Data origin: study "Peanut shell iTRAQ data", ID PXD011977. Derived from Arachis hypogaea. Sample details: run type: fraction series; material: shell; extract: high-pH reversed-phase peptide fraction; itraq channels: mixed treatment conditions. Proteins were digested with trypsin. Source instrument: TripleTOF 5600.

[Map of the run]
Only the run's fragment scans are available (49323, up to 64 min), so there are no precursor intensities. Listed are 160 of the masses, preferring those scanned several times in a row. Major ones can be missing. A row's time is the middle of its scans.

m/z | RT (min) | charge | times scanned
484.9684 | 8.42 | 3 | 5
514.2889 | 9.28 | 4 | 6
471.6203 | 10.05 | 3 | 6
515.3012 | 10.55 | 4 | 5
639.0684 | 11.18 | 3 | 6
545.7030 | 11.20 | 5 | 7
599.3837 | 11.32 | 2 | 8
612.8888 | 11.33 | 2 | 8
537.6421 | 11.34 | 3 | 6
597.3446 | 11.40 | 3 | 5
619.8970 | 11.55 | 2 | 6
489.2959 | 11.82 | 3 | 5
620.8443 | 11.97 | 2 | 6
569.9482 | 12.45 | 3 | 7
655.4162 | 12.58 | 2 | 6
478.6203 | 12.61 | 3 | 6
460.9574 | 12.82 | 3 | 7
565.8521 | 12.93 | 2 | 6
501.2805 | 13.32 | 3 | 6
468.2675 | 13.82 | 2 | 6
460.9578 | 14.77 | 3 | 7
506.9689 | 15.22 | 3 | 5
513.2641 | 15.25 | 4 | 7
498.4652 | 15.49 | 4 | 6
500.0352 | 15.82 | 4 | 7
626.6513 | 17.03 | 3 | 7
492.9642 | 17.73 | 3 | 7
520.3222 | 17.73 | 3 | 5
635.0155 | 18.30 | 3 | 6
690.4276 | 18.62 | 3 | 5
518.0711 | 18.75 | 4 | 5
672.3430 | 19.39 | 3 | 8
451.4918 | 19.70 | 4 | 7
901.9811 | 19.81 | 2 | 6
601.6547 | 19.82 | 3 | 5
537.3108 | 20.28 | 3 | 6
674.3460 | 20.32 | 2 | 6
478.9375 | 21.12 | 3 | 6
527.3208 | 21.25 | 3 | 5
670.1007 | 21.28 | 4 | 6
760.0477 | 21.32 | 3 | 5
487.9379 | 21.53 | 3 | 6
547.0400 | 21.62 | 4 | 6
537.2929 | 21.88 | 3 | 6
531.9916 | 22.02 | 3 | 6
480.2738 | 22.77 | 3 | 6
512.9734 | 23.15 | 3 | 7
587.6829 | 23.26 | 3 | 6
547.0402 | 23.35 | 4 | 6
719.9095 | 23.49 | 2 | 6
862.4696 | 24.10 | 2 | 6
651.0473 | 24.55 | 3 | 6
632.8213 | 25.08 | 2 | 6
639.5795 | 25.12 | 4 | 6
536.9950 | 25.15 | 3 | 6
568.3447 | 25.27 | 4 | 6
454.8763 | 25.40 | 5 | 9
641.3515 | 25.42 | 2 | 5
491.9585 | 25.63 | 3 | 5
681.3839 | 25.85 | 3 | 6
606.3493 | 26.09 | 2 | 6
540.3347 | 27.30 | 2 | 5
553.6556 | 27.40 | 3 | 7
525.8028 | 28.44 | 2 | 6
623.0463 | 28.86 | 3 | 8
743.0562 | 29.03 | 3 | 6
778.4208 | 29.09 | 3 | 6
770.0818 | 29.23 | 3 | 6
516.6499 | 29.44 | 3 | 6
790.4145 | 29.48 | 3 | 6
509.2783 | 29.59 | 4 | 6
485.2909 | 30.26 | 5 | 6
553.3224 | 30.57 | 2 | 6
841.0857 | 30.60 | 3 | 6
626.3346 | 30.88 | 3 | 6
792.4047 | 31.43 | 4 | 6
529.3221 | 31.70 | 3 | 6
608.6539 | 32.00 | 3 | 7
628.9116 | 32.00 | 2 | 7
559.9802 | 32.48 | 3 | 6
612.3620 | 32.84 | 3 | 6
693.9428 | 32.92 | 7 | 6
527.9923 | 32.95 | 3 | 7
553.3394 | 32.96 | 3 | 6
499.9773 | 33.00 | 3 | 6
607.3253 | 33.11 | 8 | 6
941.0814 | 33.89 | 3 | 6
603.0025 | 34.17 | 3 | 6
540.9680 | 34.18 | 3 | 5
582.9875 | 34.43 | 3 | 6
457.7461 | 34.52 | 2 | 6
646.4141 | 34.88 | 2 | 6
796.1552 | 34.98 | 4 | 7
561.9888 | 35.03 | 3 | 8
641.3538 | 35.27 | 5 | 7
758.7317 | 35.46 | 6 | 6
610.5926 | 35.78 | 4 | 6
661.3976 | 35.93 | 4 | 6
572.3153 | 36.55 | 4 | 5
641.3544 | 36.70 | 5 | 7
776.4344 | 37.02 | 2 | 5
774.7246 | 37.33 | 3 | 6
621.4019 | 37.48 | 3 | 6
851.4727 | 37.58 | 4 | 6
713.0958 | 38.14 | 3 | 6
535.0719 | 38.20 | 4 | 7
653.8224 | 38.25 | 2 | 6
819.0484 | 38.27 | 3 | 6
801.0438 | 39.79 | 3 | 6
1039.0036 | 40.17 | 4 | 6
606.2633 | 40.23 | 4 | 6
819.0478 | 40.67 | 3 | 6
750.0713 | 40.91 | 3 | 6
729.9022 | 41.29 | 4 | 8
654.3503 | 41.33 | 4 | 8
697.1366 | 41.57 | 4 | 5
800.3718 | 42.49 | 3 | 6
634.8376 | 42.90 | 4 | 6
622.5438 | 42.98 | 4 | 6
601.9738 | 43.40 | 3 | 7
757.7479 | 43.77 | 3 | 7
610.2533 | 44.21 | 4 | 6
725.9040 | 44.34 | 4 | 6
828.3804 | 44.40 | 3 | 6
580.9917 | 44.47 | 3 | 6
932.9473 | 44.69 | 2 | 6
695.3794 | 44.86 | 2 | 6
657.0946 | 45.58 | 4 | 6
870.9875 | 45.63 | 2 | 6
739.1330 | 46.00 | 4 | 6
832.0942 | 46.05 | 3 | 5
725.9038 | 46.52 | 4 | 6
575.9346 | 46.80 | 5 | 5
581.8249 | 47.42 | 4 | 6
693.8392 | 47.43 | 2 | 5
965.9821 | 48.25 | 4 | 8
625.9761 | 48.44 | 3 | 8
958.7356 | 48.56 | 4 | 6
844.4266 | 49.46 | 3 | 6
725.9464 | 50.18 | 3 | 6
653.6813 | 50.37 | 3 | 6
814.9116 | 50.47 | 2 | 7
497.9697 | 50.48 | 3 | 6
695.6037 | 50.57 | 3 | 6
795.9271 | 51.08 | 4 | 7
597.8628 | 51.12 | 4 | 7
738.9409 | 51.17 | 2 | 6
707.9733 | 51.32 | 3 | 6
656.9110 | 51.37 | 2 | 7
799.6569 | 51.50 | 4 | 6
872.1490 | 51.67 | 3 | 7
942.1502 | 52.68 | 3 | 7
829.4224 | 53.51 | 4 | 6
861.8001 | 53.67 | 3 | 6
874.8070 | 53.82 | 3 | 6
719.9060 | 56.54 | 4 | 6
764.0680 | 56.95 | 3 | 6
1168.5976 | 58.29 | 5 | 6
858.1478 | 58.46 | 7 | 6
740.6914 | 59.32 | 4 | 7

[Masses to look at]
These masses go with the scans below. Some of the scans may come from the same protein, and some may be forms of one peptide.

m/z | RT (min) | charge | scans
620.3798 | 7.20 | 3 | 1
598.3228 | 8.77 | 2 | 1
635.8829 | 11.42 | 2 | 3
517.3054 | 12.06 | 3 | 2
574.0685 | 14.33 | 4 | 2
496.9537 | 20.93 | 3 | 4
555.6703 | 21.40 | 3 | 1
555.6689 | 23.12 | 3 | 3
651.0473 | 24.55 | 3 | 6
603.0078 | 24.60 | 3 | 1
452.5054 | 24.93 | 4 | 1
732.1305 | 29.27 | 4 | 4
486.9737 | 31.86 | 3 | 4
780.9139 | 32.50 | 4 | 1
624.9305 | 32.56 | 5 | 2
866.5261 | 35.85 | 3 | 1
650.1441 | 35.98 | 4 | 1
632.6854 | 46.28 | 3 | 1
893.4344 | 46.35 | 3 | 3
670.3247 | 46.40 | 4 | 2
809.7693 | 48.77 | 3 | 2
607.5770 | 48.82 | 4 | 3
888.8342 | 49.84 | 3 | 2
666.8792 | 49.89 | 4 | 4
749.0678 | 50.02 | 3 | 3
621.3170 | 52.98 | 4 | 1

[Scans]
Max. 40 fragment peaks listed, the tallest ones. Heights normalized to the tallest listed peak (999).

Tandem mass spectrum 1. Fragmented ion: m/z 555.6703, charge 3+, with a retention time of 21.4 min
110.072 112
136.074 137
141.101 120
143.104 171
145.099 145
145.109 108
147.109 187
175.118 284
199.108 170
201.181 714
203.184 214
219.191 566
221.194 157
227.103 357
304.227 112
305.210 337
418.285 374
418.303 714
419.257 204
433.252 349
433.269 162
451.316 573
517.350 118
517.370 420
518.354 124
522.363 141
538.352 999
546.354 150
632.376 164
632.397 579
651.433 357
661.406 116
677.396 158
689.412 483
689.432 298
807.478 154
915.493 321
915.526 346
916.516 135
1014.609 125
Peptide: [+304.2054]-IVN[+0.9840]GPEVLSK[+304.2054], high
Peak annotations:
451.316,y1+
538.352,y2+
651.433,y3+
418.303,b1+
517.370,b2+
632.397,b3+
689.412,b4+
915.493,b6+
305.210,intact tag

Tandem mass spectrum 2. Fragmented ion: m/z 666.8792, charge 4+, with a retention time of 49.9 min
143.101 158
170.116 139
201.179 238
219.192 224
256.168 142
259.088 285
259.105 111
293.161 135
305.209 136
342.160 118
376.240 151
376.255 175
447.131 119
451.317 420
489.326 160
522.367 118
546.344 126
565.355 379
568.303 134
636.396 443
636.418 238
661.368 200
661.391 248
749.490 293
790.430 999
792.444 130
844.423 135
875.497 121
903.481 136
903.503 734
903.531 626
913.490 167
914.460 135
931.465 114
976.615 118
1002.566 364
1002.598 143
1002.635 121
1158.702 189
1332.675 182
Peptide: [+304.2054]-ALGDELVVGVVSDDEIIANK[+304.2054], high
Peak annotations:
451.317,y1+
565.355,y2+
636.396,y3+
749.490,y4+
376.255,b1+
489.326,b2+
661.391,b4+
790.430,b5+
903.503,b6+
1002.566,b7+
447.131,int. SDDE
305.209,intact tag

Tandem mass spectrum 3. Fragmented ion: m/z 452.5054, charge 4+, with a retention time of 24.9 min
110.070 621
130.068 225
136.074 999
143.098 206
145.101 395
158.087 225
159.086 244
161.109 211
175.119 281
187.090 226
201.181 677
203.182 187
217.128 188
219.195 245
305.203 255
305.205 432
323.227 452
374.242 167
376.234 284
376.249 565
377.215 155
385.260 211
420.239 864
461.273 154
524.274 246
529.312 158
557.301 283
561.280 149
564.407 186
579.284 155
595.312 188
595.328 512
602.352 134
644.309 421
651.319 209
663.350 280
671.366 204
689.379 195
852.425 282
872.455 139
Peptide: [+304.2054]-APESYYVELK[+304.2054], high
Peak annotations:
564.407,y2+
376.249,b1+
602.352,b3+
689.379,b4+
852.425,b5+
671.366,b4-H2O+
136.074,imm(Y)

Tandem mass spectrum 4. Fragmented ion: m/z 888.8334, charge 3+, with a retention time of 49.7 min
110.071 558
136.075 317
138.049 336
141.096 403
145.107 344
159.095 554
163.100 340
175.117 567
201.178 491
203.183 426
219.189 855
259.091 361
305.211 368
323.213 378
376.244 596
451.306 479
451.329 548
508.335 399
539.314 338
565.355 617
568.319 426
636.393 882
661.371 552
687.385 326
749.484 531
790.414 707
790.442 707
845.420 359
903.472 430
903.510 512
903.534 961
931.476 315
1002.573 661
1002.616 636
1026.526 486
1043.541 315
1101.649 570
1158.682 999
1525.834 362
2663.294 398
The same neutral mass as scan 2, at another charge and at about the same time. Shared peaks include that scan's b5+, b6+, b7+, y2+, y3+ and y4+.
Peptide: [+304.2054]-ALGDELVVGVVSDDEIIANK[+304.2054], high
Peak annotations:
565.355,y2+
636.393,y3+
749.484,y4+
376.244,b1+
661.371,b4+
790.414,b5+
903.510,b6+
1002.573,b7+
1101.649,b8+
1158.682,b9+
305.211,intact tag

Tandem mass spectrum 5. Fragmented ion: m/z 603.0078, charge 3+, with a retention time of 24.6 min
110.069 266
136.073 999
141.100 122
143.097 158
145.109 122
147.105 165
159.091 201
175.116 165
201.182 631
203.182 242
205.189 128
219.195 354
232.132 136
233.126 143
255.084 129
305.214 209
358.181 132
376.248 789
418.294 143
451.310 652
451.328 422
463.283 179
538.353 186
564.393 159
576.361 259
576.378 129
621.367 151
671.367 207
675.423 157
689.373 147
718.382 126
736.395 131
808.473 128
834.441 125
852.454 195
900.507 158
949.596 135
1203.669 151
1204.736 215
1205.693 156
The same neutral mass as scan 3, at another charge and at about the same time. Recurring here: scan 3's b1+, b4+ and y2+.
Peptide: [+304.2054]-APESYYVELK[+304.2054], high
Peak annotations:
451.310,y1+
564.393,y2+
1205.693,y7+
376.248,b1+
689.373,b4+
852.454,b5+
675.423,y3-H2O+
671.367,b4-H2O+
834.441,b5-H2O+
136.073,imm(Y)

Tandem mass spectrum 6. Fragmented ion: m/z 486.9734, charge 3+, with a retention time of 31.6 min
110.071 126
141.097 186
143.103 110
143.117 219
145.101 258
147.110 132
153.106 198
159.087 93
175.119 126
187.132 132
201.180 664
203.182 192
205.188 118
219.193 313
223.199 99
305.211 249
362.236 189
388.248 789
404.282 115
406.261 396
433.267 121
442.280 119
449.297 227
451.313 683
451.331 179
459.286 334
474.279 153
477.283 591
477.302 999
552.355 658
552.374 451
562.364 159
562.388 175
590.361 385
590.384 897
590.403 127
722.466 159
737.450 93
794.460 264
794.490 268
Peptide: [+304.2054]-TALFGLTK[+304.2054], high
Peak annotations:
451.313,y1+
552.374,y2+
722.466,y4+
406.261,b1+
477.302,b2+
590.384,b3+
737.450,b4+
794.460,b5+
459.286,b2-H2O+
449.297,a2+
562.388,a3+
305.211,intact tag

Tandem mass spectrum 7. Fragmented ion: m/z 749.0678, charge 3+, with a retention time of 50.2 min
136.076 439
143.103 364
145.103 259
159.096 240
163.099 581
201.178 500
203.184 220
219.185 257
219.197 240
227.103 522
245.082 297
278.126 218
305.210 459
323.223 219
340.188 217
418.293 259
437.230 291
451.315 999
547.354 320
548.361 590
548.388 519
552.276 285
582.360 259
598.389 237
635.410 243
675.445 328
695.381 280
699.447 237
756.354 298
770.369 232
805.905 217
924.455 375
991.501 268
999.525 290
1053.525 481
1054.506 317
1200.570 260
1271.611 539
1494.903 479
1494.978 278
Peptide: [+304.2054]-FEDLDEFAPELSPK[+304.2054], fairly high
Peak annotations:
451.315,y1+
548.361,y2+
635.410,y3+
924.455,b5+
1200.570,b7+
1271.611,b8+
305.210,intact tag

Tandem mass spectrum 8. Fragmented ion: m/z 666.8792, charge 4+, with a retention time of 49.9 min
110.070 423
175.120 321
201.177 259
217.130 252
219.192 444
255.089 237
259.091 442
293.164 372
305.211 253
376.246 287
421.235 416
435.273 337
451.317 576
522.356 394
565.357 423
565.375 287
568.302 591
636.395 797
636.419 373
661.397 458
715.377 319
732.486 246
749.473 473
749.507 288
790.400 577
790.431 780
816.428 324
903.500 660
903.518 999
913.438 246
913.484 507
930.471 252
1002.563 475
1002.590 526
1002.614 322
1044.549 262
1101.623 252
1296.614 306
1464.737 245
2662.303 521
The same precursor as scan 2 and at about the same time. Recurring here: that scan's b1+, b5+, b6+, y1+, y2+, y3+ and y4+.
Peptide: [+304.2054]-ALGDELVVGVVSDDEIIANK[+304.2054], fairly high
Peak annotations:
451.317,y1+
565.357,y2+
636.395,y3+
749.473,y4+
1002.563,y16++
376.246,b1+
790.431,b5+
903.518,b6+
1002.590,b7+
305.211,intact tag

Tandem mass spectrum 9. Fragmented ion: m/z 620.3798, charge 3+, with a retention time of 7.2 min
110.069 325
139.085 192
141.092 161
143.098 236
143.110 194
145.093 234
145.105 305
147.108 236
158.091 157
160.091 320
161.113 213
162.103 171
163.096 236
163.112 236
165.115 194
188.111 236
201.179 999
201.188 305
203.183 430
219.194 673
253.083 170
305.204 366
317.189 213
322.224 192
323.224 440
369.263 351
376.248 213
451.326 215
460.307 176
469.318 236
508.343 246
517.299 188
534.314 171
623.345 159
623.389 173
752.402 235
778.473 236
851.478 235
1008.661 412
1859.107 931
Peptide: [+304.2054]-K[+304.2054]VTAVEDGK[+304.2054], high
Peak annotations:
451.326,y1+
508.343,y2+
752.402,y4+
851.478,y5+
369.263,b1++
469.318,b3++
1008.661,b4+
460.307,b3-H2O++

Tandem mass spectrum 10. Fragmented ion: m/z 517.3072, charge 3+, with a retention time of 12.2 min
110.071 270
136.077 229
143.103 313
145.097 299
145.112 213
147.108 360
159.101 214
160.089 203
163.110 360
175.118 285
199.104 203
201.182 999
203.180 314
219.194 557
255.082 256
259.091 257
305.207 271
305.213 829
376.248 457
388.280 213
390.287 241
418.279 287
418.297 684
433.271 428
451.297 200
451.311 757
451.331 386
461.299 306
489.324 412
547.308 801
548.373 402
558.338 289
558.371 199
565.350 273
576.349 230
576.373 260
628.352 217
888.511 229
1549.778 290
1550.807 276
Peptide: [+304.2054]-QNLLDNPK[+304.2054], fairly high
Peak annotations:
451.311,y1+
548.373,y2+
433.271,b1+
547.308,b2+
888.511,b5+
305.213,intact tag

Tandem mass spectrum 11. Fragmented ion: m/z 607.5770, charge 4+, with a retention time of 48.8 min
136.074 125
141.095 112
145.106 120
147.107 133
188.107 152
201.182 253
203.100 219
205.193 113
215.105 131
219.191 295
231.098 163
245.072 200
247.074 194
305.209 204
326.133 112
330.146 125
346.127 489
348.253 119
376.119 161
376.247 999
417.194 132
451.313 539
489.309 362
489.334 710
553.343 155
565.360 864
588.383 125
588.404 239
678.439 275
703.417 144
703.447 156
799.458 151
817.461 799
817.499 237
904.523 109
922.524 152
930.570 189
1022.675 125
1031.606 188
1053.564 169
Peptide: [+304.2054]-ALVDGGITEDVMDELNK[+304.2054], high
Peak annotations:
451.313,y1+
565.360,y2+
678.439,y3+
922.524,y5+
1053.564,y6+
376.247,b1+
489.334,b2+
588.404,b3+
703.417,b4+
817.461,b6+
930.570,b7+
1031.606,b8+
799.458,b6-H2O+
348.253,a1+
231.098,int. TE
247.074,int. MD
376.119,int. MDE

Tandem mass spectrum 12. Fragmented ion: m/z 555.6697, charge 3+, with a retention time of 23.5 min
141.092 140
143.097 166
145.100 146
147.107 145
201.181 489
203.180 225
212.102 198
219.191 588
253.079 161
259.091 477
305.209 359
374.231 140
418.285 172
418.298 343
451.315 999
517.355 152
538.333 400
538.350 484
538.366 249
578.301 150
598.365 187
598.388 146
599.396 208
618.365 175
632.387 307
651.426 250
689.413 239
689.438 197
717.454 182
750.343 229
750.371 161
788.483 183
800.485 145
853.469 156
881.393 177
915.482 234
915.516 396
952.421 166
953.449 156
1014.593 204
Same precursor as scan 1, but 2 min later. Shared peaks include scan 1's b1+, b3+, b4+, y1+, y2+ and y3+.
Peptide: [+304.2054]-IVN[+0.9840]GPEVLSK[+304.2054], high
Peak annotations:
451.315,y1+
538.350,y2+
651.426,y3+
418.298,b1+
517.355,b2+
632.387,b3+
689.413,b4+
915.516,b6+
1014.593,b7+

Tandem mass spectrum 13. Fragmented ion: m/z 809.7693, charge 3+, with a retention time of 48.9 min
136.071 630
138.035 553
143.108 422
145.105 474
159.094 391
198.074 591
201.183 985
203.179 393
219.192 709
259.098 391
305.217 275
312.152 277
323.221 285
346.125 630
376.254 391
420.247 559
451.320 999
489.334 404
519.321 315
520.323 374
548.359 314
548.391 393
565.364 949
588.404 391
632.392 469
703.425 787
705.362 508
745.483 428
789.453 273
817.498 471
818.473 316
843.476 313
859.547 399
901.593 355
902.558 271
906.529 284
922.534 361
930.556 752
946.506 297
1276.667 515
Same neutral mass as scan 11, at another charge and at about the same time. Recurring here: that scan's b1+, b2+, b3+, b4+, b7+, y1+ and y2+.
Peptide: [+304.2054]-ALVDGGITEDVMDELNK[+304.2054], fairly high
Peak annotations:
451.320,y1+
565.364,y2+
376.254,b1+
489.334,b2+
588.404,b3+
703.425,b4+
930.556,b7+
902.558,a7+
346.125,int. TED

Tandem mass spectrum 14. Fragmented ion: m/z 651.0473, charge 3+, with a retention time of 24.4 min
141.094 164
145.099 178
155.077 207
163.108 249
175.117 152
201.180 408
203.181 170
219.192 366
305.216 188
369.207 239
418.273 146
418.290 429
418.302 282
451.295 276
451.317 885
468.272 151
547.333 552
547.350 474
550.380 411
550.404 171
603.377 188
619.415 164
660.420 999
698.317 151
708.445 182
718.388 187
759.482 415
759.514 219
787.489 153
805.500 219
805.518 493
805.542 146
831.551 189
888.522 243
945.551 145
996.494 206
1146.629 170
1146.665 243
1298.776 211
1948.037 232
Peptide: [+304.2054]-IEIVEGSGGPGTVK[+304.2054], high
Peak annotations:
451.317,y1+
550.380,y2+
708.445,y4+
805.500,y5+
418.302,b1+
547.333,b2+
660.420,b3+
759.482,b4+
888.522,b5+
945.551,b6+
1146.629,b9+
787.489,y5-H2O+

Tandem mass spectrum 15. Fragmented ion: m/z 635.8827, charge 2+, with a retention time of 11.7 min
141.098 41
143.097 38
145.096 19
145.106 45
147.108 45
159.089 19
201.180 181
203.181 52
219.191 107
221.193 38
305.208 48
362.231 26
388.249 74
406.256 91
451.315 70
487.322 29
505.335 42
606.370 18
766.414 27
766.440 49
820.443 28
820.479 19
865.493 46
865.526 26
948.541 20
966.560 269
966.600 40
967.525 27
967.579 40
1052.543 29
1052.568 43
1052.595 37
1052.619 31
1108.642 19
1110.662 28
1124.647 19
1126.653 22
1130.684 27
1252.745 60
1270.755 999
Peptide: [+304.2054]-TVNGGSK[+304.2054], fairly high
Peak annotations:
451.315,y1+
766.440,y5+
865.493,y6+
406.256,b1+
505.335,b2+
820.443,b6+
487.322,b2-H2O+
1270.755,precursor+

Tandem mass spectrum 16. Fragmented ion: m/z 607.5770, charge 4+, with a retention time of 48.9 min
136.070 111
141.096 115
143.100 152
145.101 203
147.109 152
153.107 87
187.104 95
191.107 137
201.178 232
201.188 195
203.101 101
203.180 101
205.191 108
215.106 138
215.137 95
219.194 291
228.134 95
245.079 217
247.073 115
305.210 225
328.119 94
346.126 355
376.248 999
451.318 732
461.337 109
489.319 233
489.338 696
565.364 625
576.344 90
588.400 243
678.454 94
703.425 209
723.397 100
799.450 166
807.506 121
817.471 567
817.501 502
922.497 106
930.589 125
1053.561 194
The same precursor as scan 11 and at about the same time. Shared peaks include that scan's b2+, b3+, b4+, b6+, y1+, y2+, y3+ and y6+.
Peptide: [+304.2054]-ALVDGGITEDVMDELNK[+304.2054], high
Peak annotations:
451.318,y1+
565.364,y2+
678.454,y3+
922.497,y5+
1053.561,y6+
376.248,b1+
489.338,b2+
588.400,b3+
703.425,b4+
817.471,b6+
799.450,b6-H2O+
461.337,a2+
215.137,int. IT
228.134,int. LN
245.079,int. ED
247.073,int. MD
346.126,int. TED
305.210,intact tag

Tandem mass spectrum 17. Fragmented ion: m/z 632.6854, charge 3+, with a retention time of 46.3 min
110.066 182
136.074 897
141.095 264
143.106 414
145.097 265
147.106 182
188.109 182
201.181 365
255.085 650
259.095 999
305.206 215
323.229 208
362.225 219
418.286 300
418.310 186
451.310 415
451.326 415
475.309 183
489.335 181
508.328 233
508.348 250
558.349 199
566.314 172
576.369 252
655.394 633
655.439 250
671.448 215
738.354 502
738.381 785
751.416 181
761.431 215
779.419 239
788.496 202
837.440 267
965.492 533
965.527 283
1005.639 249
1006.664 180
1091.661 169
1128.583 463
Peptide: [+304.2054]-GFNDVAGYIFGK[+304.2054], high
Peak annotations:
451.326,y1+
508.348,y2+
738.381,b4+
837.440,b5+
965.527,b7+
1128.583,b8+
136.074,imm(Y)

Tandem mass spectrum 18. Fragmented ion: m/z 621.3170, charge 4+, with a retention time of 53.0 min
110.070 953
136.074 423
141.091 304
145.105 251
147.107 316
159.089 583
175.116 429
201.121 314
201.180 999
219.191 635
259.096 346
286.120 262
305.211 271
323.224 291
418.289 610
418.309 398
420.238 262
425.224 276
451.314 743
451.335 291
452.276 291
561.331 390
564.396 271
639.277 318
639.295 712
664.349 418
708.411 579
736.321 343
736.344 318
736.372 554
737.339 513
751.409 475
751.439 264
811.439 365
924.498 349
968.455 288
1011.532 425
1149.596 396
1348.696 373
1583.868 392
Peptide: [+304.2054]-LAFDMEHISPTSLPGMFER, fairly high
Peak annotations:
175.116,y1+
639.295,y5+
736.344,y6+
425.224,y7++
736.372,y13++
418.289,b1+
751.439,b4+
1011.532,b6+
1348.696,b9+
110.070,imm(H)

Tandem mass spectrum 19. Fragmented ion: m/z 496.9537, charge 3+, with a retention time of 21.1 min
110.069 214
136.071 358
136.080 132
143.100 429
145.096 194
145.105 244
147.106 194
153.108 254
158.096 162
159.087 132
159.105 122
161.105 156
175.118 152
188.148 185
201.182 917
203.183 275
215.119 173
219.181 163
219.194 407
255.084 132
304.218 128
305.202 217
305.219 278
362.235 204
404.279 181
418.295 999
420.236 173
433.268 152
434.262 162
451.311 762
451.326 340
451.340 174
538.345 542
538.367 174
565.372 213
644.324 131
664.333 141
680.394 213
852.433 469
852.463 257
Peptide: [+304.2054]-LFDGDVSK[+304.2054], high
Peak annotations:
451.311,y1+
538.345,y2+
418.295,b1+
565.372,b2+
680.394,b3+
852.433,b5+

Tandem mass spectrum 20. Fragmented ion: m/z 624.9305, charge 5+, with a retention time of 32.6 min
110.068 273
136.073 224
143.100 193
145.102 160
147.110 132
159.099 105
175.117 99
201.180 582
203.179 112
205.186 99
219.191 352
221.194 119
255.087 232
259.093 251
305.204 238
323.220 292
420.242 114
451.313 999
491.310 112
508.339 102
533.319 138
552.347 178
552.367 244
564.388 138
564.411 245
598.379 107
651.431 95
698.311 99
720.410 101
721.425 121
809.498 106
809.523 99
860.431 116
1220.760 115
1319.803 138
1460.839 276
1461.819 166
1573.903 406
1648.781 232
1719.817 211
Peptide: [+304.2054]-VEEVGDHNVHNNAFFAEETLLK[+304.2054], low
Peak annotations:
451.313,y1+
533.319,b2+
1648.781,b12+
1719.817,b13+
110.068,imm(H)

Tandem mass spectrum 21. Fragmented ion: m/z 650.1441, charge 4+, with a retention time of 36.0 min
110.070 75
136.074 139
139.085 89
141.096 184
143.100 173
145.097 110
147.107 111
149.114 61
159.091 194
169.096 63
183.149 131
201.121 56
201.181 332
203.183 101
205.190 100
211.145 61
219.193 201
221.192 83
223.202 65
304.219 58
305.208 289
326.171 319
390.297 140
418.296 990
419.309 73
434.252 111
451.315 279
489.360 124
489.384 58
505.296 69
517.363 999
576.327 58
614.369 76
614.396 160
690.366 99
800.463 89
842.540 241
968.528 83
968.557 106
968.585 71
Peptide: [+304.2054]-LVPIDLQNK[+304.2054]PAWYK[+304.2054], fairly high
Peak annotations:
451.315,y1+
800.463,y3+
968.557,y5+
418.296,b1+
517.363,b2+
842.540,b5+
390.297,a1+
169.096,int. PA
183.149,int. PI-CO
211.145,int. PI
326.171,int. PID
136.074,imm(Y)
159.091,imm(W)

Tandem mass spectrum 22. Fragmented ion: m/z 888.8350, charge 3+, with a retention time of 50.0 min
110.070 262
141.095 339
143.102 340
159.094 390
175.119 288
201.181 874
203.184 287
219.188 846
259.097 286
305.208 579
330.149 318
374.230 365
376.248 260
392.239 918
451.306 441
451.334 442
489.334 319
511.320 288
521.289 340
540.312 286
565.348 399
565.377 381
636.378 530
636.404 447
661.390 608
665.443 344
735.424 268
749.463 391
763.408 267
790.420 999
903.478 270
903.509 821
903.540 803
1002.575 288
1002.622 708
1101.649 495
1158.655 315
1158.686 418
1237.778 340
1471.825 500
The same neutral mass as scan 2, in a different charge state and at about the same time. Shared peaks include that scan's b1+, b2+, b4+, b5+, b6+, b7+ and y3+.
Peptide: [+304.2054]-ALGDELVVGVVSDDEIIANK[+304.2054], fairly high
Peak annotations:
636.404,y3+
376.248,b1+
489.334,b2+
661.390,b4+
790.420,b5+
903.509,b6+
1002.575,b7+
1101.649,b8+
1158.655,b9+

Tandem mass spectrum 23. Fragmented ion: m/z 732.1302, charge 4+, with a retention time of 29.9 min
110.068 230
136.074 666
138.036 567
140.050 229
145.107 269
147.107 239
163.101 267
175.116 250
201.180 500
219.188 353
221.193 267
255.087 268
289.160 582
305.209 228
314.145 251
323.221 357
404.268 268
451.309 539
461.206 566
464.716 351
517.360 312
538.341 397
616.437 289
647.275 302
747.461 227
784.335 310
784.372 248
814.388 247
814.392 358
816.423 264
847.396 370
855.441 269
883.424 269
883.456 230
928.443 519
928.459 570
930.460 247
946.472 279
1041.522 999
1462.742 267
Peptide: no peptide assigned

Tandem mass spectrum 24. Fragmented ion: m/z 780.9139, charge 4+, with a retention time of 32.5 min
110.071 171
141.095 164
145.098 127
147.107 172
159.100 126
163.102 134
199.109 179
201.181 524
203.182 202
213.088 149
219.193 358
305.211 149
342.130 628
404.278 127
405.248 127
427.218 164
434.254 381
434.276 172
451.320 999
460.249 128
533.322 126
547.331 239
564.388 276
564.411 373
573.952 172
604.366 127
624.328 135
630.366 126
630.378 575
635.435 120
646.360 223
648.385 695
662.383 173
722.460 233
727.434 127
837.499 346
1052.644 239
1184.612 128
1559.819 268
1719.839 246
Peptide: [+304.2054]-VEEVGDHNVHNNAFFAEETLLK[+304.2054], fairly high
Peak annotations:
451.320,y1+
564.411,y2+
646.360,y14+++
404.278,b1+
533.322,b2+
1719.839,b13+
573.952,b13+++
110.071,imm(H)
305.211,intact tag

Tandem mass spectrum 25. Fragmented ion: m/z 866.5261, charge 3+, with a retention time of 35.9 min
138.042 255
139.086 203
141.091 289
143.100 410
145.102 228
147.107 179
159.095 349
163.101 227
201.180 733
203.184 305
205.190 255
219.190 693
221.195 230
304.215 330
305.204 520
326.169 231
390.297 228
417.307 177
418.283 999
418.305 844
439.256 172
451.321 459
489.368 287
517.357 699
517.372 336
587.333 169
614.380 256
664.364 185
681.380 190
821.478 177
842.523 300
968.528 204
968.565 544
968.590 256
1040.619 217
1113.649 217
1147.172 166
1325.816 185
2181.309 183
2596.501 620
The same neutral mass as scan 21, at another charge and at about the same time. The peaks in common include that scan's b1+, b2+, b5+, y1+ and y5+.
Peptide: [+304.2054]-LVPIDLQNK[+304.2054]PAWYK[+304.2054], fairly high
Peak annotations:
451.321,y1+
614.380,y2+
968.565,y5+
418.305,b1+
517.372,b2+
842.523,b5+
390.297,a1+
489.368,a2+
159.095,imm(W)

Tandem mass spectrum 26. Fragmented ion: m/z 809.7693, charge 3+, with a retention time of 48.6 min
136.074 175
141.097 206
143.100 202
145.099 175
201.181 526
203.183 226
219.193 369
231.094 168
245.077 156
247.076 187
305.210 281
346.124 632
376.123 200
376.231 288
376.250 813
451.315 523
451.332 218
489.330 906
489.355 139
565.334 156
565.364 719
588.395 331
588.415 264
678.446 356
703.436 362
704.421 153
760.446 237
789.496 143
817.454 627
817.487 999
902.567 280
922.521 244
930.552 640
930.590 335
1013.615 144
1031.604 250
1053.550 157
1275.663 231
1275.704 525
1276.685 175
Same precursor as scan 13 and at about the same time. The peaks in common include scan 13's b1+, b2+, b3+, b4+, b7+, y1+ and y2+.
Peptide: [+304.2054]-ALVDGGITEDVMDELNK[+304.2054], high
Peak annotations:
451.315,y1+
565.364,y2+
678.446,y3+
922.521,y5+
1053.550,y6+
376.250,b1+
489.330,b2+
588.395,b3+
703.436,b4+
760.446,b5+
817.487,b6+
930.552,b7+
1031.604,b8+
1275.663,b10+
245.077,int. ED
247.076,int. MD
346.124,int. TED
305.210,intact tag

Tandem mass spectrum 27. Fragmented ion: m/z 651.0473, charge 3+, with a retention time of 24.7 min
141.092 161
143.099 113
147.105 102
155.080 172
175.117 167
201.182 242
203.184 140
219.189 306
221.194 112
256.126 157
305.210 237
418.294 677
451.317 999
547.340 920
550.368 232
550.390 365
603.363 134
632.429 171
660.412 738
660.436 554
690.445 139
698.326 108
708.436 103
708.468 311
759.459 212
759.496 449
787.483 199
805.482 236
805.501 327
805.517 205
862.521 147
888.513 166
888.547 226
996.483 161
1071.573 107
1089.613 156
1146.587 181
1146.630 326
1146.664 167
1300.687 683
The same precursor as scan 14 and at about the same time. Recurring here: scan 14's b1+, b2+, b3+, b4+, b9+, y1+, y2+ and y5+.
Peptide: [+304.2054]-IEIVEGSGGPGTVK[+304.2054], high
Peak annotations:
451.317,y1+
550.390,y2+
708.468,y4+
805.501,y5+
862.521,y6+
418.294,b1+
547.340,b2+
660.412,b3+
759.496,b4+
888.547,b5+
1089.613,b8+
1146.630,b9+
1300.687,b11+
690.445,y4-H2O+
787.483,y5-H2O+
632.429,a3+
155.080,int. GP
305.210,intact tag

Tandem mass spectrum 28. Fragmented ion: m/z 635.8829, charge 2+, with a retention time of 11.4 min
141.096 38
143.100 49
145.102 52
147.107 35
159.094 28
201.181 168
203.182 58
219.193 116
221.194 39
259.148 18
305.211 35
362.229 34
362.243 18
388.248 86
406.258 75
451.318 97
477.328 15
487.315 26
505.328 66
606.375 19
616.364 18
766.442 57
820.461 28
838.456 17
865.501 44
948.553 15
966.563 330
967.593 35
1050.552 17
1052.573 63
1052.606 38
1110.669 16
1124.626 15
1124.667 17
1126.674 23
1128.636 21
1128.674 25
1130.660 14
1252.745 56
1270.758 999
The same precursor as scan 15 and at about the same time. Shared peaks include that scan's b1+, b2+, b6+, y1+, y5+ and y6+.
Peptide: [+304.2054]-TVNGGSK[+304.2054], medium
Peak annotations:
451.318,y1+
766.442,y5+
865.501,y6+
406.258,b1+
505.328,b2+
820.461,b6+
487.315,b2-H2O+
477.328,a2+
1270.758,precursor+
305.211,intact tag

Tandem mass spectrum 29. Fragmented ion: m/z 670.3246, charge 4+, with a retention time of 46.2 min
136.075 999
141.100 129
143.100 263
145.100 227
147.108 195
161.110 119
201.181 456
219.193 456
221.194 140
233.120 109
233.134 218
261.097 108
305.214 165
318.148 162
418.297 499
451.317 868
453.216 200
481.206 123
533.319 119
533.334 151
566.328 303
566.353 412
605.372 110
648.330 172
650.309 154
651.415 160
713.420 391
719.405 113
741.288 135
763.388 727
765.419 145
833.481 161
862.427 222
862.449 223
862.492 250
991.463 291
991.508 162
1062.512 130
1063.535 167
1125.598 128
Peptide: [+304.2054]-IN[+0.9840]DDVEAPYGYMEYFDK[+304.2054], low; else [+304.2054]-LN[+0.9840]DDVEAPYGYMEYFDK[+304.2054], low
These differ only by I and L, which have the same mass.
Peak annotations (best match):
451.317,y1+
566.353,y2+
713.420,y3+
650.309,y7++
418.297,b1+
533.319,b2+
763.388,b4+
862.449,b5+
1062.512,b7+
481.206,int. PYGY
741.288,int. PYGYME
136.075,imm(Y)
305.214,intact tag

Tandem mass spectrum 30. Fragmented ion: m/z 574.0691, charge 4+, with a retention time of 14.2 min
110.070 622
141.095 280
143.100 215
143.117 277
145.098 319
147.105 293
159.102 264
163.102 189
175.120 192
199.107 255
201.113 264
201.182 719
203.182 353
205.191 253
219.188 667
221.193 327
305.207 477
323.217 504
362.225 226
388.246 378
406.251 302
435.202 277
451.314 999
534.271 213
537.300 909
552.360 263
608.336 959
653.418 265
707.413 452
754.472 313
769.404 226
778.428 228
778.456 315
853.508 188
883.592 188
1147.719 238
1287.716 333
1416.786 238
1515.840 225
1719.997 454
Peptide: [+304.2054]-TMAVAVEPAHEVTTTK[+304.2054], high
Peak annotations:
451.314,y1+
552.360,y2+
653.418,y3+
754.472,y4+
1287.716,y9+
1416.786,y10+
1515.840,y11+
537.300,b2+
608.336,b3+
707.413,b4+
778.456,b5+
435.202,int. EPAH
534.271,int. PAHEV
110.070,imm(H)

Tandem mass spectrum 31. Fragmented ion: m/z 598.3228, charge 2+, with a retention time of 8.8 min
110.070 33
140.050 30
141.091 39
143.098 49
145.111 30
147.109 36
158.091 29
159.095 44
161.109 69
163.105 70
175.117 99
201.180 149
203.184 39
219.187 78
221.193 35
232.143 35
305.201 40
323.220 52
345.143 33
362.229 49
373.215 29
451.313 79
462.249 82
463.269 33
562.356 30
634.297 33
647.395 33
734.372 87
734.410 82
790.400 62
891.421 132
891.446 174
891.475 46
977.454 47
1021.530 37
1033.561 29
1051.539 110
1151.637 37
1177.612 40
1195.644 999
Peptide: [+304.2054]-GTVGDMVGR, fairly high
Peak annotations:
175.117,y1+
232.143,y2+
462.249,y4+
634.297,y6+
362.229,b1+
562.356,b3+
734.410,b5+
1021.530,b8+
158.091,y1-NH3+
1195.644,precursor+

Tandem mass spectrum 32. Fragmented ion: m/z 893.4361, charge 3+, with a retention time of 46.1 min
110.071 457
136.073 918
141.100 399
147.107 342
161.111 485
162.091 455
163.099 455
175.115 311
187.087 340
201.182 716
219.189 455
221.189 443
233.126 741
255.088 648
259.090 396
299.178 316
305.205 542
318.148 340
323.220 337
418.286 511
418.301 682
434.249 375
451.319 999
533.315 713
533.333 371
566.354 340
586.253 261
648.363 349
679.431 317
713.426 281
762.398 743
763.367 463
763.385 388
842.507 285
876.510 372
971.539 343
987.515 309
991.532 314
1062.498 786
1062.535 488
Peptide: [+304.2054]-IN[+0.9840]DDVEAPYGYMEYFDK[+304.2054], low; else [+304.2054]-LN[+0.9840]DDVEAPYGYMEYFDK[+304.2054], low
These differ only by I and L, which have the same mass.
Peak annotations (best match):
451.319,y1+
566.354,y2+
713.426,y3+
418.301,b1+
533.315,b2+
648.363,b3+
763.385,b4+
1062.535,b7+
987.515,y5-H2O+
318.148,int. PYG
136.073,imm(Y)

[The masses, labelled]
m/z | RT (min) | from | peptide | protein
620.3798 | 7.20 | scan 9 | [+304.2054]-K[+304.2054]VTAVEDGK[+304.2054] | Bet v I/Major latex protein domain-containing protein (A0A444ZFF7)
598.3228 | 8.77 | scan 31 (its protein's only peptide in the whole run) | [+304.2054]-GTVGDMVGR | DHN1 (rests on one peptide)
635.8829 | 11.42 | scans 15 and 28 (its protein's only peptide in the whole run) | [+304.2054]-TVNGGSK[+304.2054] | Protein kinase domain-containing protein (A0A445CT87) (rests on one peptide)
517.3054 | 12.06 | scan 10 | [+304.2054]-QNLLDNPK[+304.2054] | DNA replication licensing factor MCM5 (A0A445EN43)
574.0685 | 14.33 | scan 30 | [+304.2054]-TMAVAVEPAHEVTTTK[+304.2054] | beta-ketoacyl-[acyl-carrier-protein] synthase I (A0A445EPL9)
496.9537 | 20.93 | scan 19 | [+304.2054]-LFDGDVSK[+304.2054] | Bet v I/Major latex protein domain-containing protein (A0A445BZH7)
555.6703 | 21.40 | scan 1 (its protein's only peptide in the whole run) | [+304.2054]-IVN[+0.9840]GPEVLSK[+304.2054] | Vesicle-fusing ATPase (A0A444ZWR3) (rests on one peptide)
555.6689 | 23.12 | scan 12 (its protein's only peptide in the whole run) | [+304.2054]-IVN[+0.9840]GPEVLSK[+304.2054] | Vesicle-fusing ATPase (A0A444ZWR3) (rests on one peptide)
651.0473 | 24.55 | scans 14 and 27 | [+304.2054]-IEIVEGSGGPGTVK[+304.2054] | Bet v I/Major latex protein domain-containing protein (A0A444ZFF7)
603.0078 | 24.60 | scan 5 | [+304.2054]-APESYYVELK[+304.2054] | Aminotransferase class I/classII large domain-containing protein (A0A445BT26)
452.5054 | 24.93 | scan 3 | [+304.2054]-APESYYVELK[+304.2054] | Aminotransferase class I/classII large domain-containing protein (A0A445BT26)
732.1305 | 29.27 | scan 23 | unlabelled | -
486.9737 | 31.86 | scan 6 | [+304.2054]-TALFGLTK[+304.2054] | Tropinone reductase-like 3 (A0A445A3R3)
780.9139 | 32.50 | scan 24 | [+304.2054]-VEEVGDHNVHNNAFFAEETLLK[+304.2054] | Amine oxidase (A0A445AAM6)
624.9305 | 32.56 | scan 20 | [+304.2054]-VEEVGDHNVHNNAFFAEETLLK[+304.2054] (uncertain) | Amine oxidase (A0A445AAM6), if the peptide is right
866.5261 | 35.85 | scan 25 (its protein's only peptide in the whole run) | [+304.2054]-LVPIDLQNK[+304.2054]PAWYK[+304.2054] | glutathione transferase (A0A444YMV2) (rests on one peptide)
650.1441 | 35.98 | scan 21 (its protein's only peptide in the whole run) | [+304.2054]-LVPIDLQNK[+304.2054]PAWYK[+304.2054] | glutathione transferase (A0A444YMV2) (rests on one peptide)
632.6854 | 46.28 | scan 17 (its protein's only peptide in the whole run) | [+304.2054]-GFNDVAGYIFGK[+304.2054] | SOUL heme-binding protein (A0A445D0C1) (rests on one peptide)
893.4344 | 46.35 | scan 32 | [+304.2054]-IN[+0.9840]DDVEAPYGYMEYFDK[+304.2054] (I or L uncertain) | Bet v I/Major latex protein domain-containing protein (A0A445BZH7)
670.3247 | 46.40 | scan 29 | [+304.2054]-IN[+0.9840]DDVEAPYGYMEYFDK[+304.2054] (I or L uncertain) | Bet v I/Major latex protein domain-containing protein (A0A445BZH7)
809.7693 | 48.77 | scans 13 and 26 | [+304.2054]-ALVDGGITEDVMDELNK[+304.2054] | beta-ketoacyl-[acyl-carrier-protein] synthase I (A0A445EPL9)
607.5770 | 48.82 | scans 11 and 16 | [+304.2054]-ALVDGGITEDVMDELNK[+304.2054] | beta-ketoacyl-[acyl-carrier-protein] synthase I (A0A445EPL9)
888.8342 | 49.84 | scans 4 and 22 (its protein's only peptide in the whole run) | [+304.2054]-ALGDELVVGVVSDDEIIANK[+304.2054] | PECT (rests on one peptide)
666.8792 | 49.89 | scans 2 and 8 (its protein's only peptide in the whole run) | [+304.2054]-ALGDELVVGVVSDDEIIANK[+304.2054] | PECT (rests on one peptide)
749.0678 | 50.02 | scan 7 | [+304.2054]-FEDLDEFAPELSPK[+304.2054] | DNA replication licensing factor MCM5 (A0A445EN43)
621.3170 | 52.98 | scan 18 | [+304.2054]-LAFDMEHISPTSLPGMFER | Aminotransferase class I/classII large domain-containing protein (A0A445BT26)

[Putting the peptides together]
- Scans 3, 5 and 18: 2 peptides of Aminotransferase class I/classII large domain-containing protein (Ahy_A08g038286, A0A445BT26). These scans cover residues 272-290 and 346-355 of its 453 residues.
- Scans 7 and 10: 2 peptides of DNA replication licensing factor MCM5 (Ahy_A01g001332, A0A445EN43). These scans cover residues 1711-1718 and 1724-1737 of its 2424 residues.
- Scans 9, 14 and 27: 2 peptides of Bet v I/Major latex protein domain-containing protein (Ahy_B04g070188, A0A444ZFF7). These scans cover residues 41-63 of its 153 residues.
- Scans 11, 13, 16, 26 and 30: 2 peptides of beta-ketoacyl-[acyl-carrier-protein] synthase I (Ahy_A01g001737, A0A445EPL9). These scans cover residues 115-130 and 229-245 of its 559 residues.
- Scans 19, 29 and 32: 2 peptides of Bet v I/Major latex protein domain-containing protein (Ahy_A08g040423, A0A445BZH7). These scans cover residues 88-95 and 127-143 of its 155 residues.